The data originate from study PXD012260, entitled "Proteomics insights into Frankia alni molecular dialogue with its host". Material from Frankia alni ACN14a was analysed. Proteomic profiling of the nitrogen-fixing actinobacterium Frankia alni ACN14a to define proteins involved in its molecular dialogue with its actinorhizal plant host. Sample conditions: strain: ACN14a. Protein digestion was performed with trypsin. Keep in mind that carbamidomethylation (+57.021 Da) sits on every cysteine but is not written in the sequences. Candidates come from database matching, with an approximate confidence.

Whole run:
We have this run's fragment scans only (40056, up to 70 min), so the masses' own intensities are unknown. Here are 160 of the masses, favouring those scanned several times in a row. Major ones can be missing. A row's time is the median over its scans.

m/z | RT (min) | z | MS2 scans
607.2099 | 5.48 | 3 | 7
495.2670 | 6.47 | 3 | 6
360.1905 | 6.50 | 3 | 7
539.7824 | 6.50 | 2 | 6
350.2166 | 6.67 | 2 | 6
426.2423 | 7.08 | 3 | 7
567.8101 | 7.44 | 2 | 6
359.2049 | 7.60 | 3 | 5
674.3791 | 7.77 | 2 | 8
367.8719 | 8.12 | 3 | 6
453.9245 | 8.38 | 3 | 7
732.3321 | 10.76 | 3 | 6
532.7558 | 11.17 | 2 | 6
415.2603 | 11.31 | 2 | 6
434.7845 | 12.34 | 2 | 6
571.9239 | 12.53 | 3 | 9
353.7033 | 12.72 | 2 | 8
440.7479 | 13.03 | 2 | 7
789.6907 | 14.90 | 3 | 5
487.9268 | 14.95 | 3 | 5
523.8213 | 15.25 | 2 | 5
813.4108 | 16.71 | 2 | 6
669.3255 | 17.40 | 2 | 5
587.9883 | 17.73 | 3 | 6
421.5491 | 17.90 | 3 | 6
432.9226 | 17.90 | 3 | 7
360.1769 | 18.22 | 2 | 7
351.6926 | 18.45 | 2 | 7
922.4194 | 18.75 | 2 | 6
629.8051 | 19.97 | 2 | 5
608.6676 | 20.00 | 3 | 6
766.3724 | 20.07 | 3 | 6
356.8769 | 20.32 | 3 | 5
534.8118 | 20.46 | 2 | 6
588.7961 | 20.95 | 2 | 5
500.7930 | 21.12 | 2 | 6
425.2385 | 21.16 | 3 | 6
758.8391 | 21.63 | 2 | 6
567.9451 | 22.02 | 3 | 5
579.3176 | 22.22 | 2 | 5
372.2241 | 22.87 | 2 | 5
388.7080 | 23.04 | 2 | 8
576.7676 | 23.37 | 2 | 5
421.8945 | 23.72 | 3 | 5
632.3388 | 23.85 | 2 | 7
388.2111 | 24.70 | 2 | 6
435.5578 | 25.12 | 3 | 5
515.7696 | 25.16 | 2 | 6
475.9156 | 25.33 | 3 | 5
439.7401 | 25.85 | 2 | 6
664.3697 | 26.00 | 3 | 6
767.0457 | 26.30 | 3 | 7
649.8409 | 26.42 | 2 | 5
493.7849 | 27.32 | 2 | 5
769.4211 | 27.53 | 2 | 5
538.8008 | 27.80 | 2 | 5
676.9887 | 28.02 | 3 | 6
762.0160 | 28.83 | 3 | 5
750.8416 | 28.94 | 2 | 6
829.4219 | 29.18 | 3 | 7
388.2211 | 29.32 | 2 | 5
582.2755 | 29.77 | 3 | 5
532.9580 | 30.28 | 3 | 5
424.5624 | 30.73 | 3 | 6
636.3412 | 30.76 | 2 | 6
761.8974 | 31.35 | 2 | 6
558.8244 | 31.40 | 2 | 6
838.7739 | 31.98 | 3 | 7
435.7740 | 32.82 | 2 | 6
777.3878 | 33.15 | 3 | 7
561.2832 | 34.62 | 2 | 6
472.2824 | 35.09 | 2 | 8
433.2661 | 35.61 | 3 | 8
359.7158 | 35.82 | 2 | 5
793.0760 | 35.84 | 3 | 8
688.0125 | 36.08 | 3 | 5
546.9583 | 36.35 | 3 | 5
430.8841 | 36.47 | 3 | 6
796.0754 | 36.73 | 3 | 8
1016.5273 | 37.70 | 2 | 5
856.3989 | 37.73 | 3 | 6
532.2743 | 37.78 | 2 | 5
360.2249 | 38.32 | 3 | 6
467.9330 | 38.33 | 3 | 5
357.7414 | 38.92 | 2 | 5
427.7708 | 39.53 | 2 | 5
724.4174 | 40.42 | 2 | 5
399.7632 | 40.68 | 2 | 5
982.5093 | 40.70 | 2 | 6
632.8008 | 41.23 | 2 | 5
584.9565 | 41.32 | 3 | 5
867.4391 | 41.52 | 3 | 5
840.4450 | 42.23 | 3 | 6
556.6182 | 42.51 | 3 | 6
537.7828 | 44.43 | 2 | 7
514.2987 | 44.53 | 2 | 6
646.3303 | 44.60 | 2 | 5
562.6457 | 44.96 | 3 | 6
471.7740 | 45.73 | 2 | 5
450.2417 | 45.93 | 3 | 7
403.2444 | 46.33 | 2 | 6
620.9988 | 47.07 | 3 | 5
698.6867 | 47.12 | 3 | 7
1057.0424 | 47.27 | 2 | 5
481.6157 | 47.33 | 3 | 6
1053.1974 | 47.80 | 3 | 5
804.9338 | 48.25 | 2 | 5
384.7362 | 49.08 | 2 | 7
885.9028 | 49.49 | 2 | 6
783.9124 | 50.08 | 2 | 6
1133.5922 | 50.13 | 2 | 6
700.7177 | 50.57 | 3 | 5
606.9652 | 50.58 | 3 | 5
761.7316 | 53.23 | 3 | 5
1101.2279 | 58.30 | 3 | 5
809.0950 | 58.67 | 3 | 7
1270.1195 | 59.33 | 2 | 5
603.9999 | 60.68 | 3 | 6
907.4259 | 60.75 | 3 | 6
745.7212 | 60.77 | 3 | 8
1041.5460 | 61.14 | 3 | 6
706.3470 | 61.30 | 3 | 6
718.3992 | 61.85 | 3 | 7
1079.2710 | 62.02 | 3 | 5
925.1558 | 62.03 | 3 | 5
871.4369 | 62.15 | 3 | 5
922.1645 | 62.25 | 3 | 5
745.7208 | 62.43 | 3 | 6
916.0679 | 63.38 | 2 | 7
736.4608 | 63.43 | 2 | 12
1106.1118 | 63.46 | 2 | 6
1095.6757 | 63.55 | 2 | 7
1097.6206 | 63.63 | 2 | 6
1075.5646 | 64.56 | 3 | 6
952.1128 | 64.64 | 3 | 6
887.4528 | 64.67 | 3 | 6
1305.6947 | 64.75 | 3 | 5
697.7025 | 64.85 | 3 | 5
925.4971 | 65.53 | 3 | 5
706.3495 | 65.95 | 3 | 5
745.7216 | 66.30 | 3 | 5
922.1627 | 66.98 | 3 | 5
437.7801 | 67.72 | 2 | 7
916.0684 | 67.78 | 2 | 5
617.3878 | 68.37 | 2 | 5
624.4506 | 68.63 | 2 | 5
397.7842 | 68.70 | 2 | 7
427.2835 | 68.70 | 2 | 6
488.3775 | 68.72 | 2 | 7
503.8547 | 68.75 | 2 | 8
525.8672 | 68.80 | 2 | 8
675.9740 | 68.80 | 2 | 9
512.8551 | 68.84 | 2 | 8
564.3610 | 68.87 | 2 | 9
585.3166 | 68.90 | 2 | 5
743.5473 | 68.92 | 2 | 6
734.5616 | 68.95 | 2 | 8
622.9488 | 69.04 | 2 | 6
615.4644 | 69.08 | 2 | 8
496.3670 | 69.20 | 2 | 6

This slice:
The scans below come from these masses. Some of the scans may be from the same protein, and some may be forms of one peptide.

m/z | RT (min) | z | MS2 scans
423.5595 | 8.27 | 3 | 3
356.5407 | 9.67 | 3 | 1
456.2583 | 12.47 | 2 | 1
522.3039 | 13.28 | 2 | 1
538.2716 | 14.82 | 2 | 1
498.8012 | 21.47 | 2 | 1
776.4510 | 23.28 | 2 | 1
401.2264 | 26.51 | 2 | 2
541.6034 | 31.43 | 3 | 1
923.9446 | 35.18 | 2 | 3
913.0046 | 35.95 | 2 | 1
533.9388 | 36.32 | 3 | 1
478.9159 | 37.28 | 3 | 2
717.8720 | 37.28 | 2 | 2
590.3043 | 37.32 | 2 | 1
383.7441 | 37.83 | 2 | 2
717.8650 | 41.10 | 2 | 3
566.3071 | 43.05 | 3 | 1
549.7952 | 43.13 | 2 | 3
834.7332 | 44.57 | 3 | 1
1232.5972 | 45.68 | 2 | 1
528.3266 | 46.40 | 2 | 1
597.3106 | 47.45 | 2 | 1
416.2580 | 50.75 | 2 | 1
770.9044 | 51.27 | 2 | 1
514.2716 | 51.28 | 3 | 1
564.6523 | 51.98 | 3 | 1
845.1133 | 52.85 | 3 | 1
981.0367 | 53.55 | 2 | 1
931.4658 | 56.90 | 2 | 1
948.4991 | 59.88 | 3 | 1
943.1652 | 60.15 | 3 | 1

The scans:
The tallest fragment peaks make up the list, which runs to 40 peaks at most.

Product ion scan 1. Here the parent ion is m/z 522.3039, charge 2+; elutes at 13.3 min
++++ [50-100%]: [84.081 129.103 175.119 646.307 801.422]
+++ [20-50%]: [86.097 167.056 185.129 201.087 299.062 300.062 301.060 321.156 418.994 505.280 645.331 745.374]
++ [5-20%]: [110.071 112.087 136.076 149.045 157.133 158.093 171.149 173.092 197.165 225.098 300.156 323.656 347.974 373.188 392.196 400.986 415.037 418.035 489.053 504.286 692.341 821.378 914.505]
What each peak is: {"175.119": "y1", "645.331": "y7", "801.422": "y9", "914.505": "y10", "158.093": "y1-NH3", "84.081": "imm K-NH3", "86.097": "imm L/I", "112.087": "imm R-NH3"}
Peptide matches: {"KIGVGAGSPTR via the M+1 peak": "90%"}

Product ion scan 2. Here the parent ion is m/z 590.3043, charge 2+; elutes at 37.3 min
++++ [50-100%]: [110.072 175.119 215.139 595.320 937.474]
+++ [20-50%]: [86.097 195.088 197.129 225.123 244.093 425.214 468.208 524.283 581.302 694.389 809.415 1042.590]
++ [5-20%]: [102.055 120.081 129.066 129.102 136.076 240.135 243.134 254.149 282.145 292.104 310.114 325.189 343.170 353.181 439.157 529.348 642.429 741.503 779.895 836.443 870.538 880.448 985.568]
What each peak is: {"175.119": "y1", "425.214": "y3", "524.283": "y4", "595.320": "y5", "694.389": "y6", "809.415": "y7", "880.448": "y8", "937.474": "y9", "243.134": "b2", "225.123": "b2-H2O", "282.145": "b3-H2O", "353.181": "b4-H2O", "468.208": "b5-H2O", "102.055": "a1", "215.139": "a2", "581.302": "precursor-H2O++", "129.066": "internal-GA", "244.093": "internal-GAD", "86.097": "imm L/I", "136.076": "imm Y"}
Peptide matches: {"ELGADVAVSYR": "99%"}
Likely interfering peptide: HGDEVIAVLAR [z=2] - b2 195.088, b3 310.114, b4 439.157, y5 529.348, y6 642.429, y7 741.503, y8 870.538, y9 985.568, y10 1042.590

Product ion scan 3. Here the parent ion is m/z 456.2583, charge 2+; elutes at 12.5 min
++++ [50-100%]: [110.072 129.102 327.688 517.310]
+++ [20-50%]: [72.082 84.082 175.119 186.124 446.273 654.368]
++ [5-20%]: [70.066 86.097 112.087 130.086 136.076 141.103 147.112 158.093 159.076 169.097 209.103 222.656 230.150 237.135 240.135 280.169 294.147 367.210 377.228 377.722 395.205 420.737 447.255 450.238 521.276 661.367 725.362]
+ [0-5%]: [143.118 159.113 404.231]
What each peak is: {"175.119": "y1", "446.273": "y4", "517.310": "y5", "654.368": "y6", "327.688": "y6++", "420.737": "y8++", "159.076": "b2", "395.205": "b4", "158.093": "y1-NH3", "240.135": "b3-H2O", "230.150": "a3", "367.210": "a4", "447.255": "precursor-H2O++", "209.103": "internal-HA", "237.135": "internal-VH", "72.082": "imm V", "86.097": "imm L/I", "110.072": "imm H", "112.087": "imm R-NH3"}
Peptide matches: {"ASVHAASLR": "99%"}

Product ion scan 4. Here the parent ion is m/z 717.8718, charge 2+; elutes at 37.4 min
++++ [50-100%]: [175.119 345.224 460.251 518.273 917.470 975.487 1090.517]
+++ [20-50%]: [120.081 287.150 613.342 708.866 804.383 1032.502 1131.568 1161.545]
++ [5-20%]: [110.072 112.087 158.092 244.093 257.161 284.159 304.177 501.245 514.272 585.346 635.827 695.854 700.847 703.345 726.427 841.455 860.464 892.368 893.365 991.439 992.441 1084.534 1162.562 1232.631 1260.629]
What each peak is: {"175.119": "y1", "345.224": "y3", "460.251": "y4", "703.345": "y6", "804.383": "y7", "917.470": "y8", "1032.502": "y9", "1131.568": "y10", "304.177": "b2", "518.273": "b4", "860.464": "b7", "975.487": "b8", "1090.517": "b9", "1161.545": "b10", "1260.629": "b11", "158.092": "y1-NH3", "257.161": "y2-NH3", "635.827": "y11-NH3++", "287.150": "b2-NH3", "501.245": "b4-NH3", "613.342": "b5-H2O", "1232.631": "a11", "708.866": "precursor-H2O++", "244.093": "internal-QD", "112.087": "imm R-NH3", "120.081": "imm F"}
Peptide matches: {"FRVDLTQDDAVR": "99%"}

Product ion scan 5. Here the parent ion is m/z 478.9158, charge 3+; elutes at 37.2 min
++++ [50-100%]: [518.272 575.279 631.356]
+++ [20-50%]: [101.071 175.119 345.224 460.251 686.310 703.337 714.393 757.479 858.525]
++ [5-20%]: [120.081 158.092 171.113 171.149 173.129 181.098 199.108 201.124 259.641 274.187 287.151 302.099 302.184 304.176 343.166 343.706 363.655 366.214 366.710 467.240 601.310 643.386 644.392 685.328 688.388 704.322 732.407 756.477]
The same neutral mass as scan 4, at another charge and at about the same time. The peaks in common include that scan's b2, b4, y1, y3, y4 and y6.
What each peak is: {"175.119": "y1", "274.187": "y2", "345.224": "y3", "460.251": "y4", "575.279": "y5", "703.337": "y6", "304.176": "b2", "518.272": "b4", "259.641": "b4++", "631.356": "b5", "732.407": "b6", "366.710": "b6++", "158.092": "y1-NH3", "685.328": "y6-H2O", "686.310": "y6-NH3", "343.166": "y6-H2O++", "287.151": "b2-NH3", "714.393": "b6-H2O", "171.113": "internal-AV", "302.099": "internal-DDA", "101.071": "imm Q", "120.081": "imm F"}
Peptide matches: {"FRVDLTQDDAVR": "99%"}

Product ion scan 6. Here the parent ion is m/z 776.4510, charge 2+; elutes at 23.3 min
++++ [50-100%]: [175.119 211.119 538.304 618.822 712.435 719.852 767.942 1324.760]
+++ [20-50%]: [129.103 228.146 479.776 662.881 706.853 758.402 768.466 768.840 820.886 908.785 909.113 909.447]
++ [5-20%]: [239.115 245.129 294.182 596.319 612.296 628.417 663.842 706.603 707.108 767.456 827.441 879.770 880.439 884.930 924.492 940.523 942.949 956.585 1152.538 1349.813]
What each peak is: {"175.119": "y1", "628.417": "y6", "956.585": "y9", "1324.760": "y13", "662.881": "y13++", "228.146": "b2", "596.319": "b6", "924.492": "b9", "211.119": "b2-NH3", "767.456": "precursor-H2O++", "767.942": "precursor-NH3++"}
Peptide matches: {"ARPAAEKAEIIAGVR": "90%"}

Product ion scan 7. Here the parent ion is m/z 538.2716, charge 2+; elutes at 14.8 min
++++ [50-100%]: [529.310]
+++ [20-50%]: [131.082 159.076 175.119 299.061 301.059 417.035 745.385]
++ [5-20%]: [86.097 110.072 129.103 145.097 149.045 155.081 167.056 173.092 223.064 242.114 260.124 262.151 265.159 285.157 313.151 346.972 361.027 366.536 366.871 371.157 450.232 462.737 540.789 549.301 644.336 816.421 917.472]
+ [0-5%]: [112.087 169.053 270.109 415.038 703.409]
What each peak is: {"175.119": "y1", "262.151": "y2", "529.310": "y5", "265.159": "y5++", "644.336": "y6", "745.385": "y7", "816.421": "y8", "917.472": "y9", "159.076": "b2", "260.124": "b3", "450.232": "y9-H2O++", "242.114": "b3-H2O", "313.151": "b4-H2O", "131.082": "a2", "145.097": "internal-AT-CO", "155.081": "internal-AT-H2O", "173.092": "internal-AT", "112.087": "imm R-NH3"}
Peptide matches: {"SATATDPAVSR": "99%"}

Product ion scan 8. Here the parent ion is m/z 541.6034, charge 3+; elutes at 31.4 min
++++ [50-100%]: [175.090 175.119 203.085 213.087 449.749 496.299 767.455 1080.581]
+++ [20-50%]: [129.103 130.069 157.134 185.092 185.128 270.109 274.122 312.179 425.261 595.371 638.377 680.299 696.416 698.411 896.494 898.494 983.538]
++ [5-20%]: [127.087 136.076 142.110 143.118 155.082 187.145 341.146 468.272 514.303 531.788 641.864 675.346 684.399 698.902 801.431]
What each peak is: {"175.119": "y1", "312.179": "y2", "425.261": "y3", "496.299": "y4", "595.371": "y5", "696.416": "y6", "767.455": "y7", "896.494": "y8", "983.538": "y9", "1080.581": "y10", "675.346": "y13++", "203.085": "b2", "274.122": "b3", "531.788": "y10-H2O++", "175.090": "a2", "127.087": "internal-GP-CO", "155.082": "internal-GP", "157.134": "internal-AI-CO", "185.092": "internal-PS", "185.128": "internal-AI", "213.087": "internal-PD", "270.109": "internal-GPD", "341.146": "internal-AGPD"}
Peptide matches: {"MAAGPDPSEATVAIHR": "99%"}

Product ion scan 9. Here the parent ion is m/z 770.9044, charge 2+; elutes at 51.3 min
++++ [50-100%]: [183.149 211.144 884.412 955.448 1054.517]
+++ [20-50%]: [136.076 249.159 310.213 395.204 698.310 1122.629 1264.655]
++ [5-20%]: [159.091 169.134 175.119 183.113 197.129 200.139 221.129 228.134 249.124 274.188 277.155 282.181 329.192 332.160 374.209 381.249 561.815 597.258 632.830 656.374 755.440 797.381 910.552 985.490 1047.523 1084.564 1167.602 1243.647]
What each peak is: {"175.119": "y1", "395.204": "y3", "597.258": "y5", "698.310": "y6", "797.381": "y7", "884.412": "y8", "955.448": "y9", "1054.517": "y10", "1167.602": "y11", "1264.655": "y12", "632.830": "y12++", "277.155": "b2", "374.209": "b3", "249.159": "a2", "183.149": "internal-PI-CO", "211.144": "internal-PI", "310.213": "internal-PIV", "381.249": "internal-PIVA", "136.076": "imm Y"}
Peptide matches: {"LYPIVASVTSDGYR": "99%"}
Likely interfering peptide: QVVSIWAGTTGKVDDVPVADVR [z=3] - b2 228.134, y2 274.188, y6 656.374, y7 755.440, y9 985.490, y10 1084.564

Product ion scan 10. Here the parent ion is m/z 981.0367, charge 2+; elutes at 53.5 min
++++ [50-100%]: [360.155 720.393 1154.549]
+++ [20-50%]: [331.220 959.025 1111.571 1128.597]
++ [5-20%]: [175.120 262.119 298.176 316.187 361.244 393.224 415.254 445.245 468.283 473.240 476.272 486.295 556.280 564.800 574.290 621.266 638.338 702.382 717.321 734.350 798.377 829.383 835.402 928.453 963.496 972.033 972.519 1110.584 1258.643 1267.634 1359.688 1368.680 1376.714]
What each peak is: {"175.120": "y1", "331.220": "y2", "1128.597": "y11", "564.800": "y11++", "638.338": "y12++", "1376.714": "y13", "316.187": "b3", "415.254": "b4", "486.295": "b5", "1110.584": "y11-H2O", "1111.571": "y11-NH3", "556.280": "y11-NH3++", "1258.643": "y12-NH3", "1359.688": "y13-NH3", "298.176": "b3-H2O", "468.283": "b5-H2O", "972.033": "precursor-H2O++", "972.519": "precursor-NH3++", "445.245": "internal-VTFP"}
Peptide matches: {"TTIVAVTFPGGVIMAGDRR": "90%"}

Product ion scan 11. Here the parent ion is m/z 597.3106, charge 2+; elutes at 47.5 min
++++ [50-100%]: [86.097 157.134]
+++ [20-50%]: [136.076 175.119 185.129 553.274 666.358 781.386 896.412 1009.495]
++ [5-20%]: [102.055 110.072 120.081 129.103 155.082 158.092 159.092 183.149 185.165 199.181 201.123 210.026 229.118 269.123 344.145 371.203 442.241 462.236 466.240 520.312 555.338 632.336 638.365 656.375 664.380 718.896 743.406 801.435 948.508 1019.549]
What each peak is: {"175.119": "y1", "466.240": "y3", "553.274": "y4", "666.358": "y5", "781.386": "y6", "896.412": "y7", "1009.495": "y8", "185.129": "b2", "158.092": "y1-NH3", "157.134": "a2", "201.123": "internal-LS", "229.118": "internal-LD", "344.145": "internal-LDD", "86.097": "imm L/I", "136.076": "imm Y"}
Peptide matches: {"ALLDDLSYQR": "99%"}

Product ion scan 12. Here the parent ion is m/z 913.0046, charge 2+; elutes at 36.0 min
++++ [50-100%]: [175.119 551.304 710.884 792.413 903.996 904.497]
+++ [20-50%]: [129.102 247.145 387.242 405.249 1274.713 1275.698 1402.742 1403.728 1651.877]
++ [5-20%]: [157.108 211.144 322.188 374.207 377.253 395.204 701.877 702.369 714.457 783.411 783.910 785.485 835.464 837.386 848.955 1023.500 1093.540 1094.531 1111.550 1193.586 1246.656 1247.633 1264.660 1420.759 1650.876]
What each peak is: {"175.119": "y1", "551.304": "y4", "1111.550": "y10", "1420.759": "y13", "710.884": "y13++", "792.413": "y14++", "848.955": "y15++", "405.249": "b3", "714.457": "b6", "785.485": "b7", "1274.713": "b12", "1650.876": "b15", "157.108": "y1-H2O", "837.386": "y7-NH3", "1023.500": "y9-NH3", "1093.540": "y10-H2O", "1094.531": "y10-NH3", "1193.586": "y11-NH3", "1402.742": "y13-H2O", "1403.728": "y13-NH3", "701.877": "y13-H2O++", "702.369": "y13-NH3++", "783.411": "y14-H2O++", "783.910": "y14-NH3++", "387.242": "b3-H2O", "377.253": "a3", "903.996": "precursor-H2O++", "904.497": "precursor-NH3++", "211.144": "internal-PI", "374.207": "internal-LYP", "1651.877": "b15 isotope"}
Peptide matches: {"KLYPIVASVTSDGYRR": "90%"}

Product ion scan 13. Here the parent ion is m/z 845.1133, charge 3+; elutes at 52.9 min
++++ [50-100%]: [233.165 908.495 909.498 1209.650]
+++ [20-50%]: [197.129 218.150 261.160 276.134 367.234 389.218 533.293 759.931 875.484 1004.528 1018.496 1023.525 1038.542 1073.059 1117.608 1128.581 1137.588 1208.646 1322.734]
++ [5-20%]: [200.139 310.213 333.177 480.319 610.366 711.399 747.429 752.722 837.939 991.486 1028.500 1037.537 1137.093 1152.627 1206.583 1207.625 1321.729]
What each peak is: {"218.150": "y2", "333.177": "y3", "533.293": "y5", "747.429": "y7", "875.484": "y9", "1004.528": "y10", "1117.608": "y11", "837.939": "y15++", "1023.525": "y18++", "1073.059": "y19++", "1137.093": "y20++", "261.160": "b2", "389.218": "b3", "200.139": "y2-H2O", "1128.581": "y20-NH3++", "233.165": "a2", "276.134": "internal-FQ", "1137.588": "y20++ isotope"}
Peptide matches: {"LFQVELEHYEKIEGATLSLDAK": "99%"}
Likely interfering peptide: GIPVLGIEPTPGPAAAAR [z=2] - b4 367.234, b5 480.319, y10 908.495, y11 1037.537

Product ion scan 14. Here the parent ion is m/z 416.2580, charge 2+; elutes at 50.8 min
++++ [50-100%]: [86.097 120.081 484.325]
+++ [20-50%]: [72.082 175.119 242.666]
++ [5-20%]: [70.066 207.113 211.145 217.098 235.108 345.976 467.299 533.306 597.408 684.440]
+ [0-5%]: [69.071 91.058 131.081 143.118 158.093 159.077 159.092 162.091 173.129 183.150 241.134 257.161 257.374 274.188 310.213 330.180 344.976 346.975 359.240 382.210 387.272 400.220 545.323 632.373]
What each peak is: {"175.119": "y1", "274.188": "y2", "387.272": "y3", "484.325": "y4", "242.666": "y4++", "597.408": "y5", "684.440": "y6", "235.108": "b2", "158.093": "y1-NH3", "257.161": "y2-NH3", "467.299": "y4-NH3", "217.098": "b2-H2O", "330.180": "b3-H2O", "207.113": "a2", "183.150": "internal-IP-CO", "211.145": "internal-IP", "310.213": "internal-PLV", "70.066": "imm P", "72.082": "imm V", "86.097": "imm L/I", "120.081": "imm F"}
Peptide matches: {"FSIPLVR": "99%"}

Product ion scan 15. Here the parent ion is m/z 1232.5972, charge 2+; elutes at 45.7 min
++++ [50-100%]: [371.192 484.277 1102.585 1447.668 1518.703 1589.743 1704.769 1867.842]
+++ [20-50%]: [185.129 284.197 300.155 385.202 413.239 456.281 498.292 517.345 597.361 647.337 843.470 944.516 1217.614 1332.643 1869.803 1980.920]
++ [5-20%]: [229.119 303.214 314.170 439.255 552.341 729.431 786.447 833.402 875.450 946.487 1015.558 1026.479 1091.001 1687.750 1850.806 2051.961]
What each peak is: {"303.214": "y2", "517.345": "y4", "729.431": "y6", "786.447": "y7", "843.470": "y8", "944.516": "y9", "1015.558": "y10", "1102.585": "y11", "1217.614": "y12", "1332.643": "y13", "1447.668": "y14", "1518.703": "y15", "1589.743": "y16", "1704.769": "y17", "1867.842": "y18", "1980.920": "y19", "2051.961": "y20", "1026.479": "y20++", "1091.001": "y21++", "185.129": "b2", "284.197": "b3", "413.239": "b4", "484.277": "b5", "597.361": "b6", "875.450": "b8", "946.487": "b9", "1687.750": "y17-NH3", "1850.806": "y18-NH3", "456.281": "a5", "229.119": "internal-VE", "300.155": "internal-AVE", "314.170": "internal-EAL", "371.192": "internal-AVEA"}
Peptide matches: {"IAVEALYDAADDDSATGGPDTIRK": "99%"}

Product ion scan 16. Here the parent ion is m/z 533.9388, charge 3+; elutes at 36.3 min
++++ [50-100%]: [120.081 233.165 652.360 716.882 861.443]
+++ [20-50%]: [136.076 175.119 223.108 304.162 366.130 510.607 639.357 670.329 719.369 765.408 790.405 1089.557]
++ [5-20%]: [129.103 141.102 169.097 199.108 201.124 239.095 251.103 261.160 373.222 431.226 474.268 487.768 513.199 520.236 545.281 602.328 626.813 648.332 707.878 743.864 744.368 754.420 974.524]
What each peak is: {"175.119": "y1", "304.162": "y2", "520.236": "y4", "648.332": "y5", "719.369": "y6", "790.405": "y7", "861.443": "y8", "431.226": "y8++", "974.524": "y9", "487.768": "y9++", "1089.557": "y10", "545.281": "y10++", "626.813": "y11++", "670.329": "y12++", "743.864": "y13++", "261.160": "b2", "233.165": "a2", "223.108": "internal-SY-CO", "251.103": "internal-SY", "366.130": "internal-SYD", "513.199": "internal-FSYD", "120.081": "imm F", "136.076": "imm Y", "744.368": "y13++ isotope"}
Peptide matches: {"IFSYDIAAAKSEER": "99%"}

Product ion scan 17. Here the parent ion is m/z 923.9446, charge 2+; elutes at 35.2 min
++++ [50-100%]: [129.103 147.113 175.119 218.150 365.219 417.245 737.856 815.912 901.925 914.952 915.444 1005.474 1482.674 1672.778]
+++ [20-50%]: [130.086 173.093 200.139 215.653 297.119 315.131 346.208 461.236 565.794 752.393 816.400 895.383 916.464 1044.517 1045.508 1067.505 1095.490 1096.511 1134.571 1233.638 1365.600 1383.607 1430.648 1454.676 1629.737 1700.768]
What each peak is: {"147.113": "y1", "218.150": "y2", "365.219": "y3", "752.393": "y8", "815.912": "y15++", "895.383": "b7", "1095.490": "b9", "1383.607": "b13", "1482.674": "b14", "1629.737": "b15", "1700.768": "b16", "129.103": "y1-H2O", "130.086": "y1-NH3", "200.139": "y2-H2O", "1365.600": "b13-H2O", "1067.505": "a9", "1454.676": "a14", "1672.778": "a16", "914.952": "precursor-H2O++", "915.444": "precursor-NH3++"}
Peptide matches: {"SEERTYESIGSGSVFAK": "90%"}

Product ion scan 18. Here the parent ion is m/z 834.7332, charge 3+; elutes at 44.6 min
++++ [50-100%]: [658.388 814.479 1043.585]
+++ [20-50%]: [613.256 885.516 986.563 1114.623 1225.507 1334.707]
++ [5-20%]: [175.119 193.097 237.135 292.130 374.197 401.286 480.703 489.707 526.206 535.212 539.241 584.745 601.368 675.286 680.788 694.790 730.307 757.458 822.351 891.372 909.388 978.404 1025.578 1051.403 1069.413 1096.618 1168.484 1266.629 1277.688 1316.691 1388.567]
What each peak is: {"175.119": "y1", "401.286": "y3", "601.368": "y5", "658.388": "y6", "757.458": "y7", "814.479": "y8", "885.516": "y9", "986.563": "y10", "1043.585": "y11", "1114.623": "y12", "1277.688": "y13", "1334.707": "y14", "237.135": "b2", "374.197": "b3", "675.286": "b6", "822.351": "b7", "909.388": "b8", "1069.413": "b9", "535.212": "b9++", "1168.484": "b10", "584.745": "b10++", "1225.507": "b11", "613.256": "b11++", "1388.567": "b12", "694.790": "b12++", "730.307": "b13++", "1025.578": "y11-H2O", "1096.618": "y12-H2O", "1316.691": "y14-H2O", "891.372": "b8-H2O", "1051.403": "b9-H2O", "526.206": "b9-H2O++", "292.130": "internal-GYA"}
Peptide matches: {"VHHADDFSCVGYAGTAGVGAELIR": "99%"}

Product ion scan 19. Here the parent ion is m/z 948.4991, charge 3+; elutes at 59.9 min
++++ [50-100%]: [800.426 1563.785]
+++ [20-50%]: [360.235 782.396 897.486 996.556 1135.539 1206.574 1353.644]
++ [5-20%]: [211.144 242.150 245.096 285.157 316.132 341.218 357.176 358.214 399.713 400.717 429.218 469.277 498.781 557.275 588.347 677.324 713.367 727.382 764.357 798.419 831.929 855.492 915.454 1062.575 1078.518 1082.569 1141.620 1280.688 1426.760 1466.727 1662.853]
What each peak is: {"360.235": "y3", "588.347": "y5", "800.426": "y7", "400.717": "y7++", "915.454": "y8", "1078.518": "y9", "1135.539": "y10", "1206.574": "y11", "1353.644": "y12", "677.324": "y12++", "1466.727": "y13", "1563.785": "y14", "782.396": "y14++", "1662.853": "y15", "831.929": "y15++", "285.157": "b3", "713.367": "b7", "1082.569": "b11", "211.144": "internal-LP", "242.150": "internal-LQ", "245.096": "internal-PM(ox)", "316.132": "internal-PM(ox)A", "341.218": "internal-GLAV", "358.214": "internal-PLF", "429.218": "internal-LPM(ox)A", "557.275": "internal-PM(ox)ALQ"}
Peptide matches: {"GNLPM(ox)ALQGLAVVPLFAGYDPDLDKGR": "99%"}

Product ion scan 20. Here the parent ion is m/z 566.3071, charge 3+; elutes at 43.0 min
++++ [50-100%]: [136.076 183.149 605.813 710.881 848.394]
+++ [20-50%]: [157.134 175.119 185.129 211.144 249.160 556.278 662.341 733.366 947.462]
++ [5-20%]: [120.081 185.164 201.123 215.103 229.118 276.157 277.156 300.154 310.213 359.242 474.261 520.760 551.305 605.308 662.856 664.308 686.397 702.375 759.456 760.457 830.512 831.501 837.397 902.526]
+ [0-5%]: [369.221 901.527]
Compared with scan 12, the neutral mass is about 128.10 Da lighter. Recurring here: that scan's y1, y4 and y13++. Moved by the same mass: scan 12's b3 to 277.156 (b2 here).
What each peak is: {"175.119": "y1", "551.305": "y4", "276.157": "y4++", "520.760": "y9++", "556.278": "y10++", "605.813": "y11++", "710.881": "y13++", "277.156": "b2", "249.160": "a2", "183.149": "internal-PI-CO", "201.123": "internal-VT", "211.144": "internal-PI", "310.213": "internal-PIV", "136.076": "imm Y"}
Peptide matches: {"LYPIVASVTSDGYRR": "90%"}
Likely interfering peptide: ALVDAGMDIAR [z=2] - b2 185.129, y3 359.242, y5 605.308, y7 733.366, y8 848.394, y9 947.462

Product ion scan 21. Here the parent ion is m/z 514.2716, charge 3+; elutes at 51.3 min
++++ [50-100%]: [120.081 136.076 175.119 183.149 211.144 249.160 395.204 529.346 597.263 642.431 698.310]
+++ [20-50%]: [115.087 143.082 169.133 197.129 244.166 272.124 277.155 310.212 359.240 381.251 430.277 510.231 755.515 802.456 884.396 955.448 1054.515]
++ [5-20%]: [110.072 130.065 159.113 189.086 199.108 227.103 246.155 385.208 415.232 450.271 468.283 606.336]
Same neutral mass as scan 9, at another charge and at about the same time. Recurring here: that scan's b2, y1, y3, y5, y6, y9 and y10.
What each peak is: {"175.119": "y1", "395.204": "y3", "510.231": "y4", "597.263": "y5", "698.310": "y6", "955.448": "y9", "1054.515": "y10", "277.155": "b2", "249.160": "a2", "183.149": "internal-PI-CO", "189.086": "internal-TS", "211.144": "internal-PI", "310.212": "internal-PIV", "381.251": "internal-PIVA", "468.283": "internal-PIVAS", "136.076": "imm Y"}
Peptide matches: {"LYPIVASVTSDGYR": "99%"}
Likely interfering peptide: AAEILVALAR [z=2] - b2 143.082, y2 246.155, b3 272.124, y3 359.240, b4 385.208, y4 430.277, y5 529.346, y6 642.431, y7 755.515

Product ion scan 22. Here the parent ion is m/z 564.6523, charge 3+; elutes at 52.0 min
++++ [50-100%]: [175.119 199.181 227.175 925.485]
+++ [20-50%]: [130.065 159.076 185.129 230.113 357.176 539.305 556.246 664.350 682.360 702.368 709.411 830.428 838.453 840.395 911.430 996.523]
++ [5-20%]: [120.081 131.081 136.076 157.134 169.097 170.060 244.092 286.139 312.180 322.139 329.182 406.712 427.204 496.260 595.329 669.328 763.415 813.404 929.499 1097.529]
What each peak is: {"175.119": "y1", "312.180": "y2", "539.305": "y4", "709.411": "y6", "838.453": "y7", "925.485": "y8", "996.523": "y9", "227.175": "b2", "199.181": "a2", "131.081": "internal-AS-CO", "157.134": "internal-LA-CO", "159.076": "internal-AS", "185.129": "internal-LA", "244.092": "internal-AGD", "286.139": "internal-GDL", "357.176": "internal-LAGD"}
Peptide matches: {"LLLAGDLASEGINLHR": "99%"}

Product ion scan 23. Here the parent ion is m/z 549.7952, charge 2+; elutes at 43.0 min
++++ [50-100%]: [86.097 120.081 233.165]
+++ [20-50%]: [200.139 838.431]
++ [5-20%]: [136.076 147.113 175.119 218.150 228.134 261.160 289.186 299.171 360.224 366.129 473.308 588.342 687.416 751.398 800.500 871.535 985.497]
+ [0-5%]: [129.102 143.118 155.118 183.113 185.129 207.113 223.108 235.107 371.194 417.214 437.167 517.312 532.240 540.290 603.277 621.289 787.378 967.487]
Against scan 16, this peptide measures about 501.22 Da lighter. The peaks in common include scan 16's b2. Moved by the same mass: that scan's y5 to 147.113 (y1 here), y6 to 218.150 (y2 here), y7 to 289.186 (y3 here), y8 to 360.224 (y4 here), y9 to 473.308 (y5 here).
What each peak is: {"147.113": "y1", "218.150": "y2", "289.186": "y3", "360.224": "y4", "473.308": "y5", "751.398": "y7", "838.431": "y8", "985.497": "y9", "261.160": "b2", "129.102": "y1-H2O", "200.139": "y2-H2O", "967.487": "y9-H2O", "233.165": "a2", "185.129": "internal-IA", "207.113": "internal-FS-CO", "235.107": "internal-FS", "366.129": "internal-SYD", "371.194": "internal-DIAA", "86.097": "imm L/I", "120.081": "imm F", "136.076": "imm Y"}
Peptide matches: {"IFSYDIAAAK": "99%"}
Likely interfering peptide: NIALVATAVAR [z=2] - y1 175.119, b2 228.134, b3 299.171, y5 517.312, y7 687.416, y8 800.500, y9 871.535

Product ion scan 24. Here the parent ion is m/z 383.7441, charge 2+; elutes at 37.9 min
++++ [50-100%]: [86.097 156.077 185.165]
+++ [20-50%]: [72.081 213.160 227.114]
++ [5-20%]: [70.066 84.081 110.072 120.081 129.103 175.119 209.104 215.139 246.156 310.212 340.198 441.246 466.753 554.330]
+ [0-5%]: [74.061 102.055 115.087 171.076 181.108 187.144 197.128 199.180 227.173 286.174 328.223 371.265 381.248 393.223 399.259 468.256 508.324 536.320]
What each peak is: {"156.077": "y1", "227.114": "y2", "340.198": "y3", "441.246": "y4", "554.330": "y5", "213.160": "b2", "209.104": "y2-H2O", "536.320": "y5-H2O", "185.165": "a2", "187.144": "internal-LT-CO", "197.128": "internal-LT-H2O", "199.180": "internal-IL-CO", "215.139": "internal-LT", "227.173": "internal-IL", "286.174": "internal-TIA", "310.212": "internal-ILT-H2O", "328.223": "internal-ILT", "399.259": "internal-LTIA", "72.081": "imm V", "74.061": "imm T", "86.097": "imm L/I", "110.072": "imm H"}
Peptide matches: {"VILTIAH": "99%"}

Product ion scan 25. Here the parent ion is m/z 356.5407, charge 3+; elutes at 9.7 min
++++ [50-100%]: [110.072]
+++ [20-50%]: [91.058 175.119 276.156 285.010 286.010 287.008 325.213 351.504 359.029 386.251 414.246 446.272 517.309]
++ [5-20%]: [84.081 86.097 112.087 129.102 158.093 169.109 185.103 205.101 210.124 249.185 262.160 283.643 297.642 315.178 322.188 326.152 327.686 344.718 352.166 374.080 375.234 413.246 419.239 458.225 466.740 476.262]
Relative to scan 3, this peptide measures about 156.10 Da heavier. Recurring here: scan 3's y1, y4, y5 and y6++. Shifted by that mass: that scan's b2 to 315.178 (b3 here).
What each peak is: {"175.119": "y1", "375.234": "y3", "446.272": "y4", "517.309": "y5", "327.686": "y6++", "315.178": "b3", "158.093": "b3++", "414.246": "b4", "276.156": "b5++", "386.251": "a4", "86.097": "imm L/I", "110.072": "imm H", "112.087": "imm R-NH3"}
Peptide matches: {"RASVHAASLR": "99%"}

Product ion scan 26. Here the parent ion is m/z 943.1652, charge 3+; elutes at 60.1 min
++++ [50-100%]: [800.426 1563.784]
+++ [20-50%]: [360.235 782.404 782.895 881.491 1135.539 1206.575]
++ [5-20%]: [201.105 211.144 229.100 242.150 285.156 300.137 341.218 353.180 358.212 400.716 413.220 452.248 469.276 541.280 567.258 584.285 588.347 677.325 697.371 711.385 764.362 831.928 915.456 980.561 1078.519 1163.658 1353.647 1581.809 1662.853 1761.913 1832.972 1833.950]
Relative to scan 19, the neutral mass is about 16.00 Da lighter. The peaks in common include that scan's y9, y10, y11, y12, y12++, y14, y15 and y15++. Shifted by that mass: that scan's b7 to 697.371.
What each peak is: {"360.235": "y3", "588.347": "y5", "800.426": "y7", "400.716": "y7++", "915.456": "y8", "1078.519": "y9", "1135.539": "y10", "1206.575": "y11", "1353.647": "y12", "677.325": "y12++", "1563.784": "y14", "1662.853": "y15", "831.928": "y15++", "1761.913": "y16", "285.156": "b3", "584.285": "b6", "697.371": "b7", "567.258": "b6-NH3", "201.105": "internal-PM-CO", "211.144": "internal-LP", "229.100": "internal-PM", "242.150": "internal-LQ", "300.137": "internal-PMA", "341.218": "internal-GLAV", "358.212": "internal-PLF", "413.220": "internal-LPMA", "541.280": "internal-PMALQ"}
Peptide matches: {"GNLPMALQGLAVVPLFAGYDPDLDKGR": "99%"}

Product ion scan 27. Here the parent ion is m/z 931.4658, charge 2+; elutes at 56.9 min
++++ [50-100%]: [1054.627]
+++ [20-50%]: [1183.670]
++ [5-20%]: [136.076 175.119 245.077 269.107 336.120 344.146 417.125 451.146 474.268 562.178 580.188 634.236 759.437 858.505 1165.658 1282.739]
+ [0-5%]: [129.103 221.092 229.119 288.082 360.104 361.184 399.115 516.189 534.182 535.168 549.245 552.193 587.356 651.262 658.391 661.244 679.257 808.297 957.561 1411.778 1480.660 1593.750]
What each peak is: {"175.119": "y1", "361.184": "y3", "474.268": "y4", "587.356": "y5", "658.391": "y6", "759.437": "y7", "858.505": "y8", "1054.627": "y10", "1183.670": "y11", "1282.739": "y12", "1411.778": "y13", "221.092": "b2", "336.120": "b3", "451.146": "b4", "580.188": "b5", "679.257": "b6", "808.297": "b7", "1165.658": "y11-H2O", "562.178": "b5-H2O", "661.244": "b6-H2O", "552.193": "a5", "651.262": "a6", "229.119": "internal-EV", "245.077": "internal-DE", "288.082": "internal-GDD", "344.146": "internal-DEV", "360.104": "internal-DDE", "417.125": "internal-GDDE", "136.076": "imm Y"}
Peptide matches: {"YGDDEVEPVVTAIIADR": "99%"}

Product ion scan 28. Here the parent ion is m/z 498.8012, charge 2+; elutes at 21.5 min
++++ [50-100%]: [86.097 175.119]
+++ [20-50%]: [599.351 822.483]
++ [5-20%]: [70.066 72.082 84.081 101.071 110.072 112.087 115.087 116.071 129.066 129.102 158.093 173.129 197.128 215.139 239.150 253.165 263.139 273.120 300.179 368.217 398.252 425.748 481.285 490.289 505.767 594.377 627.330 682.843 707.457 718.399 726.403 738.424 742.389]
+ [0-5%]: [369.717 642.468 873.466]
What each peak is: {"175.119": "y1", "599.351": "y5", "300.179": "y5++", "129.066": "b2", "398.252": "b4", "594.377": "b6", "707.457": "b7", "822.483": "b8", "158.093": "y1-NH3", "273.120": "y2-NH3", "738.424": "y6-NH3", "369.717": "y6-NH3++", "239.150": "b5-H2O++", "101.071": "a2", "490.289": "precursor-NH3++", "197.128": "internal-PV", "70.066": "imm P", "72.082": "imm V", "86.097": "imm L/I", "112.087": "imm R-NH3"}
Peptide matches: {"GAIRPVIDR": "99%"}

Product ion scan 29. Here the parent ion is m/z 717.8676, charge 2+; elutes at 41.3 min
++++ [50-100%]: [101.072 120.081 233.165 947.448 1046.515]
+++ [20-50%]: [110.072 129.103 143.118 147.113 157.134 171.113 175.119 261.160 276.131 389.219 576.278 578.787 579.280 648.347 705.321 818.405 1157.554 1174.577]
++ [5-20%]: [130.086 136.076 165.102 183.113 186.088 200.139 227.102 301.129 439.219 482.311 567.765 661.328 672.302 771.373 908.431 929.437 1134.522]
What each peak is: {"147.113": "y1", "439.219": "y3", "576.278": "y4", "705.321": "y5", "818.405": "y6", "947.448": "y7", "1046.515": "y8", "1174.577": "y9", "661.328": "y10++", "261.160": "b2", "389.219": "b3", "129.103": "y1-H2O", "130.086": "y1-NH3", "929.437": "y7-H2O", "1157.554": "y9-NH3", "578.787": "y9-H2O++", "579.280": "y9-NH3++", "233.165": "a2", "301.129": "internal-HY", "101.072": "imm Q", "110.072": "imm H", "120.081": "imm F", "136.076": "imm Y"}
Peptide matches: {"LFQVELEHYEK": "99%"}

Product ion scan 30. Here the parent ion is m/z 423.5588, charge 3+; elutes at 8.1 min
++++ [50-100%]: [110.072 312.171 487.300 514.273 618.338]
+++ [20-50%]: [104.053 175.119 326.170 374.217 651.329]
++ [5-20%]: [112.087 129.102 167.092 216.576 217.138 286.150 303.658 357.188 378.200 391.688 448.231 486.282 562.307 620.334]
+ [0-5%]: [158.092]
What each peak is: {"175.119": "y1", "374.217": "y3", "487.300": "y4", "618.338": "y5", "378.200": "y6++", "514.273": "b5", "651.329": "b6", "326.170": "b6++", "391.688": "b7++", "448.231": "b8++", "158.092": "y1-NH3", "286.150": "y2-NH3", "357.188": "y3-NH3", "312.171": "b3-NH3", "104.053": "imm M", "110.072": "imm H", "112.087": "imm R-NH3"}
Peptide matches: {"RATQGHMIAQR": "99%"}

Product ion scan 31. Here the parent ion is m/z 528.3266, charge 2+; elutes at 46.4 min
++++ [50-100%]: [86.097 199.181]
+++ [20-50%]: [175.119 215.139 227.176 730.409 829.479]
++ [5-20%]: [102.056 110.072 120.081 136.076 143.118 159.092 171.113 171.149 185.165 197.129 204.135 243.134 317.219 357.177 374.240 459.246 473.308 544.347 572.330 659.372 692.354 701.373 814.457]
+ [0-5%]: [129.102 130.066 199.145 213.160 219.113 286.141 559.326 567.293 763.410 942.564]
What each peak is: {"204.135": "y2", "317.219": "y3", "374.240": "y4", "473.308": "y5", "544.347": "y6", "659.372": "y7", "730.409": "y8", "829.479": "y9", "942.564": "y10", "227.176": "b2", "129.102": "y1-H2O", "199.181": "a2", "143.118": "internal-VA-CO", "171.113": "internal-VA", "185.165": "internal-LV-CO", "213.160": "internal-LV", "286.141": "internal-VAD", "357.177": "internal-VADA", "86.097": "imm L/I"}
Peptide matches: {"ILVADAVGLGK": "99%"}
Likely interfering peptide: ELLEIFHR [z=2] - y1 175.119, b2 243.134, y3 459.246, y4 572.330, y5 701.373, y6 814.457

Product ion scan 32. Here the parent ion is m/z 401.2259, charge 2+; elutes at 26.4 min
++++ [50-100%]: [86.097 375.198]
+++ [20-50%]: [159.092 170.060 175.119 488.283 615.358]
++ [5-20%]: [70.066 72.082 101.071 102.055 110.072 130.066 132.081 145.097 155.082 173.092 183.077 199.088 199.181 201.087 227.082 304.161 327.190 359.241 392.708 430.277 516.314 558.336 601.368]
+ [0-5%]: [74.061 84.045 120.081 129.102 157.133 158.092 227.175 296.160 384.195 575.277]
What each peak is: {"175.119": "y1", "304.161": "y2", "375.198": "y3", "488.283": "y4", "601.368": "y5", "201.087": "b2", "158.092": "y1-NH3", "183.077": "b2-H2O", "296.160": "b3-H2O", "102.055": "a1", "173.092": "a2", "199.181": "internal-LL-CO", "227.175": "internal-LL", "84.045": "imm E-H2O", "86.097": "imm L/I"}
Peptide matches: {"EALLAER": "90%"}

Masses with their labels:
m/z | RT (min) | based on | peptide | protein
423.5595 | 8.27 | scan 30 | RATQGHMIAQR | prcB
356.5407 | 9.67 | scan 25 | RASVHAASLR | Quinone oxidoreductase (Q0RBG3)
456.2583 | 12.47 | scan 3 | ASVHAASLR | Quinone oxidoreductase (Q0RBG3)
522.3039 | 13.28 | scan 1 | KIGVGAGSPTR via the M+1 peak | ATP-dependent helicase (Q0RC72)
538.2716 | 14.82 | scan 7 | SATATDPAVSR | ATP-dependent helicase (Q0RC72)
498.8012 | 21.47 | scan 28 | GAIRPVIDR | Quinone oxidoreductase (Q0RBG3)
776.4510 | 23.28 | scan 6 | ARPAAEKAEIIAGVR | Quinone oxidoreductase (Q0RBG3)
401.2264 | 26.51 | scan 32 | EALLAER | gcvT
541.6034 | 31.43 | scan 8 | MAAGPDPSEATVAIHR | Aminoglycoside phosphotransferase domain-containing protein (Q0RJ85)
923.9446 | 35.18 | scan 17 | SEERTYESIGSGSVFAK | prcB
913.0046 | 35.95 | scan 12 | KLYPIVASVTSDGYRR | prcB
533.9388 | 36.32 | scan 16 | IFSYDIAAAKSEER | prcB
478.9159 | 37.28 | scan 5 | FRVDLTQDDAVR | prcB
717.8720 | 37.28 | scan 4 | FRVDLTQDDAVR | prcB
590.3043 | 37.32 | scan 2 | ELGADVAVSYR | Quinone oxidoreductase (Q0RBG3)
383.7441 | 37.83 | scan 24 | VILTIAH | Quinone oxidoreductase (Q0RBG3)
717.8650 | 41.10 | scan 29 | LFQVELEHYEK | prcB
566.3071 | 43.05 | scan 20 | LYPIVASVTSDGYRR | prcB
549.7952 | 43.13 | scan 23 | IFSYDIAAAK | prcB
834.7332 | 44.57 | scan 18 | VHHADDFSCVGYAGTAGVGAELIR | prcB
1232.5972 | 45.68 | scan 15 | IAVEALYDAADDDSATGGPDTIRK | prcB
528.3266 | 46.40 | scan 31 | ILVADAVGLGK | ATP-dependent helicase (Q0RC72)
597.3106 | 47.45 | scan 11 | ALLDDLSYQR | ATP-dependent helicase (Q0RC72)
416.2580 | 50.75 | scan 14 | FSIPLVR | ATP-dependent helicase (Q0RC72)
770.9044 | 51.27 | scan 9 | LYPIVASVTSDGYR | prcB
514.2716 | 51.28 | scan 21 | LYPIVASVTSDGYR | prcB
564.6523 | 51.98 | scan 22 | LLLAGDLASEGINLHR | ATP-dependent helicase (Q0RC72)
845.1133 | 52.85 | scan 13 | LFQVELEHYEKIEGATLSLDAK | prcB
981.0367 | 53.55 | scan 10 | TTIVAVTFPGGVIMAGDRR | prcB
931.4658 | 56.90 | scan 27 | YGDDEVEPVVTAIIADR | prcB
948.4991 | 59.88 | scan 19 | GNLPM(ox)ALQGLAVVPLFAGYDPDLDKGR | prcB
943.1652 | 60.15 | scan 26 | GNLPMALQGLAVVPLFAGYDPDLDKGR | prcB

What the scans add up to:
- Scans 1, 7, 11, 14, 22 and 31: 6 peptides of ATP-dependent helicase (FRAAL6332, Q0RC72). These scans cover residues 100-109, 123-133, 173-179, 393-403, 435-445 and 502-517 of its 938 residues.
- Scans 2, 3, 6, 24, 25 and 28: 6 peptides of Quinone oxidoreductase (FRAAL6600, Q0RBG3). These scans cover residues 166-176, 240-264, 274-282 and 305-311 of its 311 residues.
- Scans 4, 5, 9, 10, 12, 13, 15, 16, 17, 18, 19, 20, 21, 23, 26, 27, 29 and 30: 15 peptides of Proteasome subunit beta (prcB, Q0RLT7). These scans cover residues 53-81, 86-131, 141-194 and 201-268 of its 274 residues.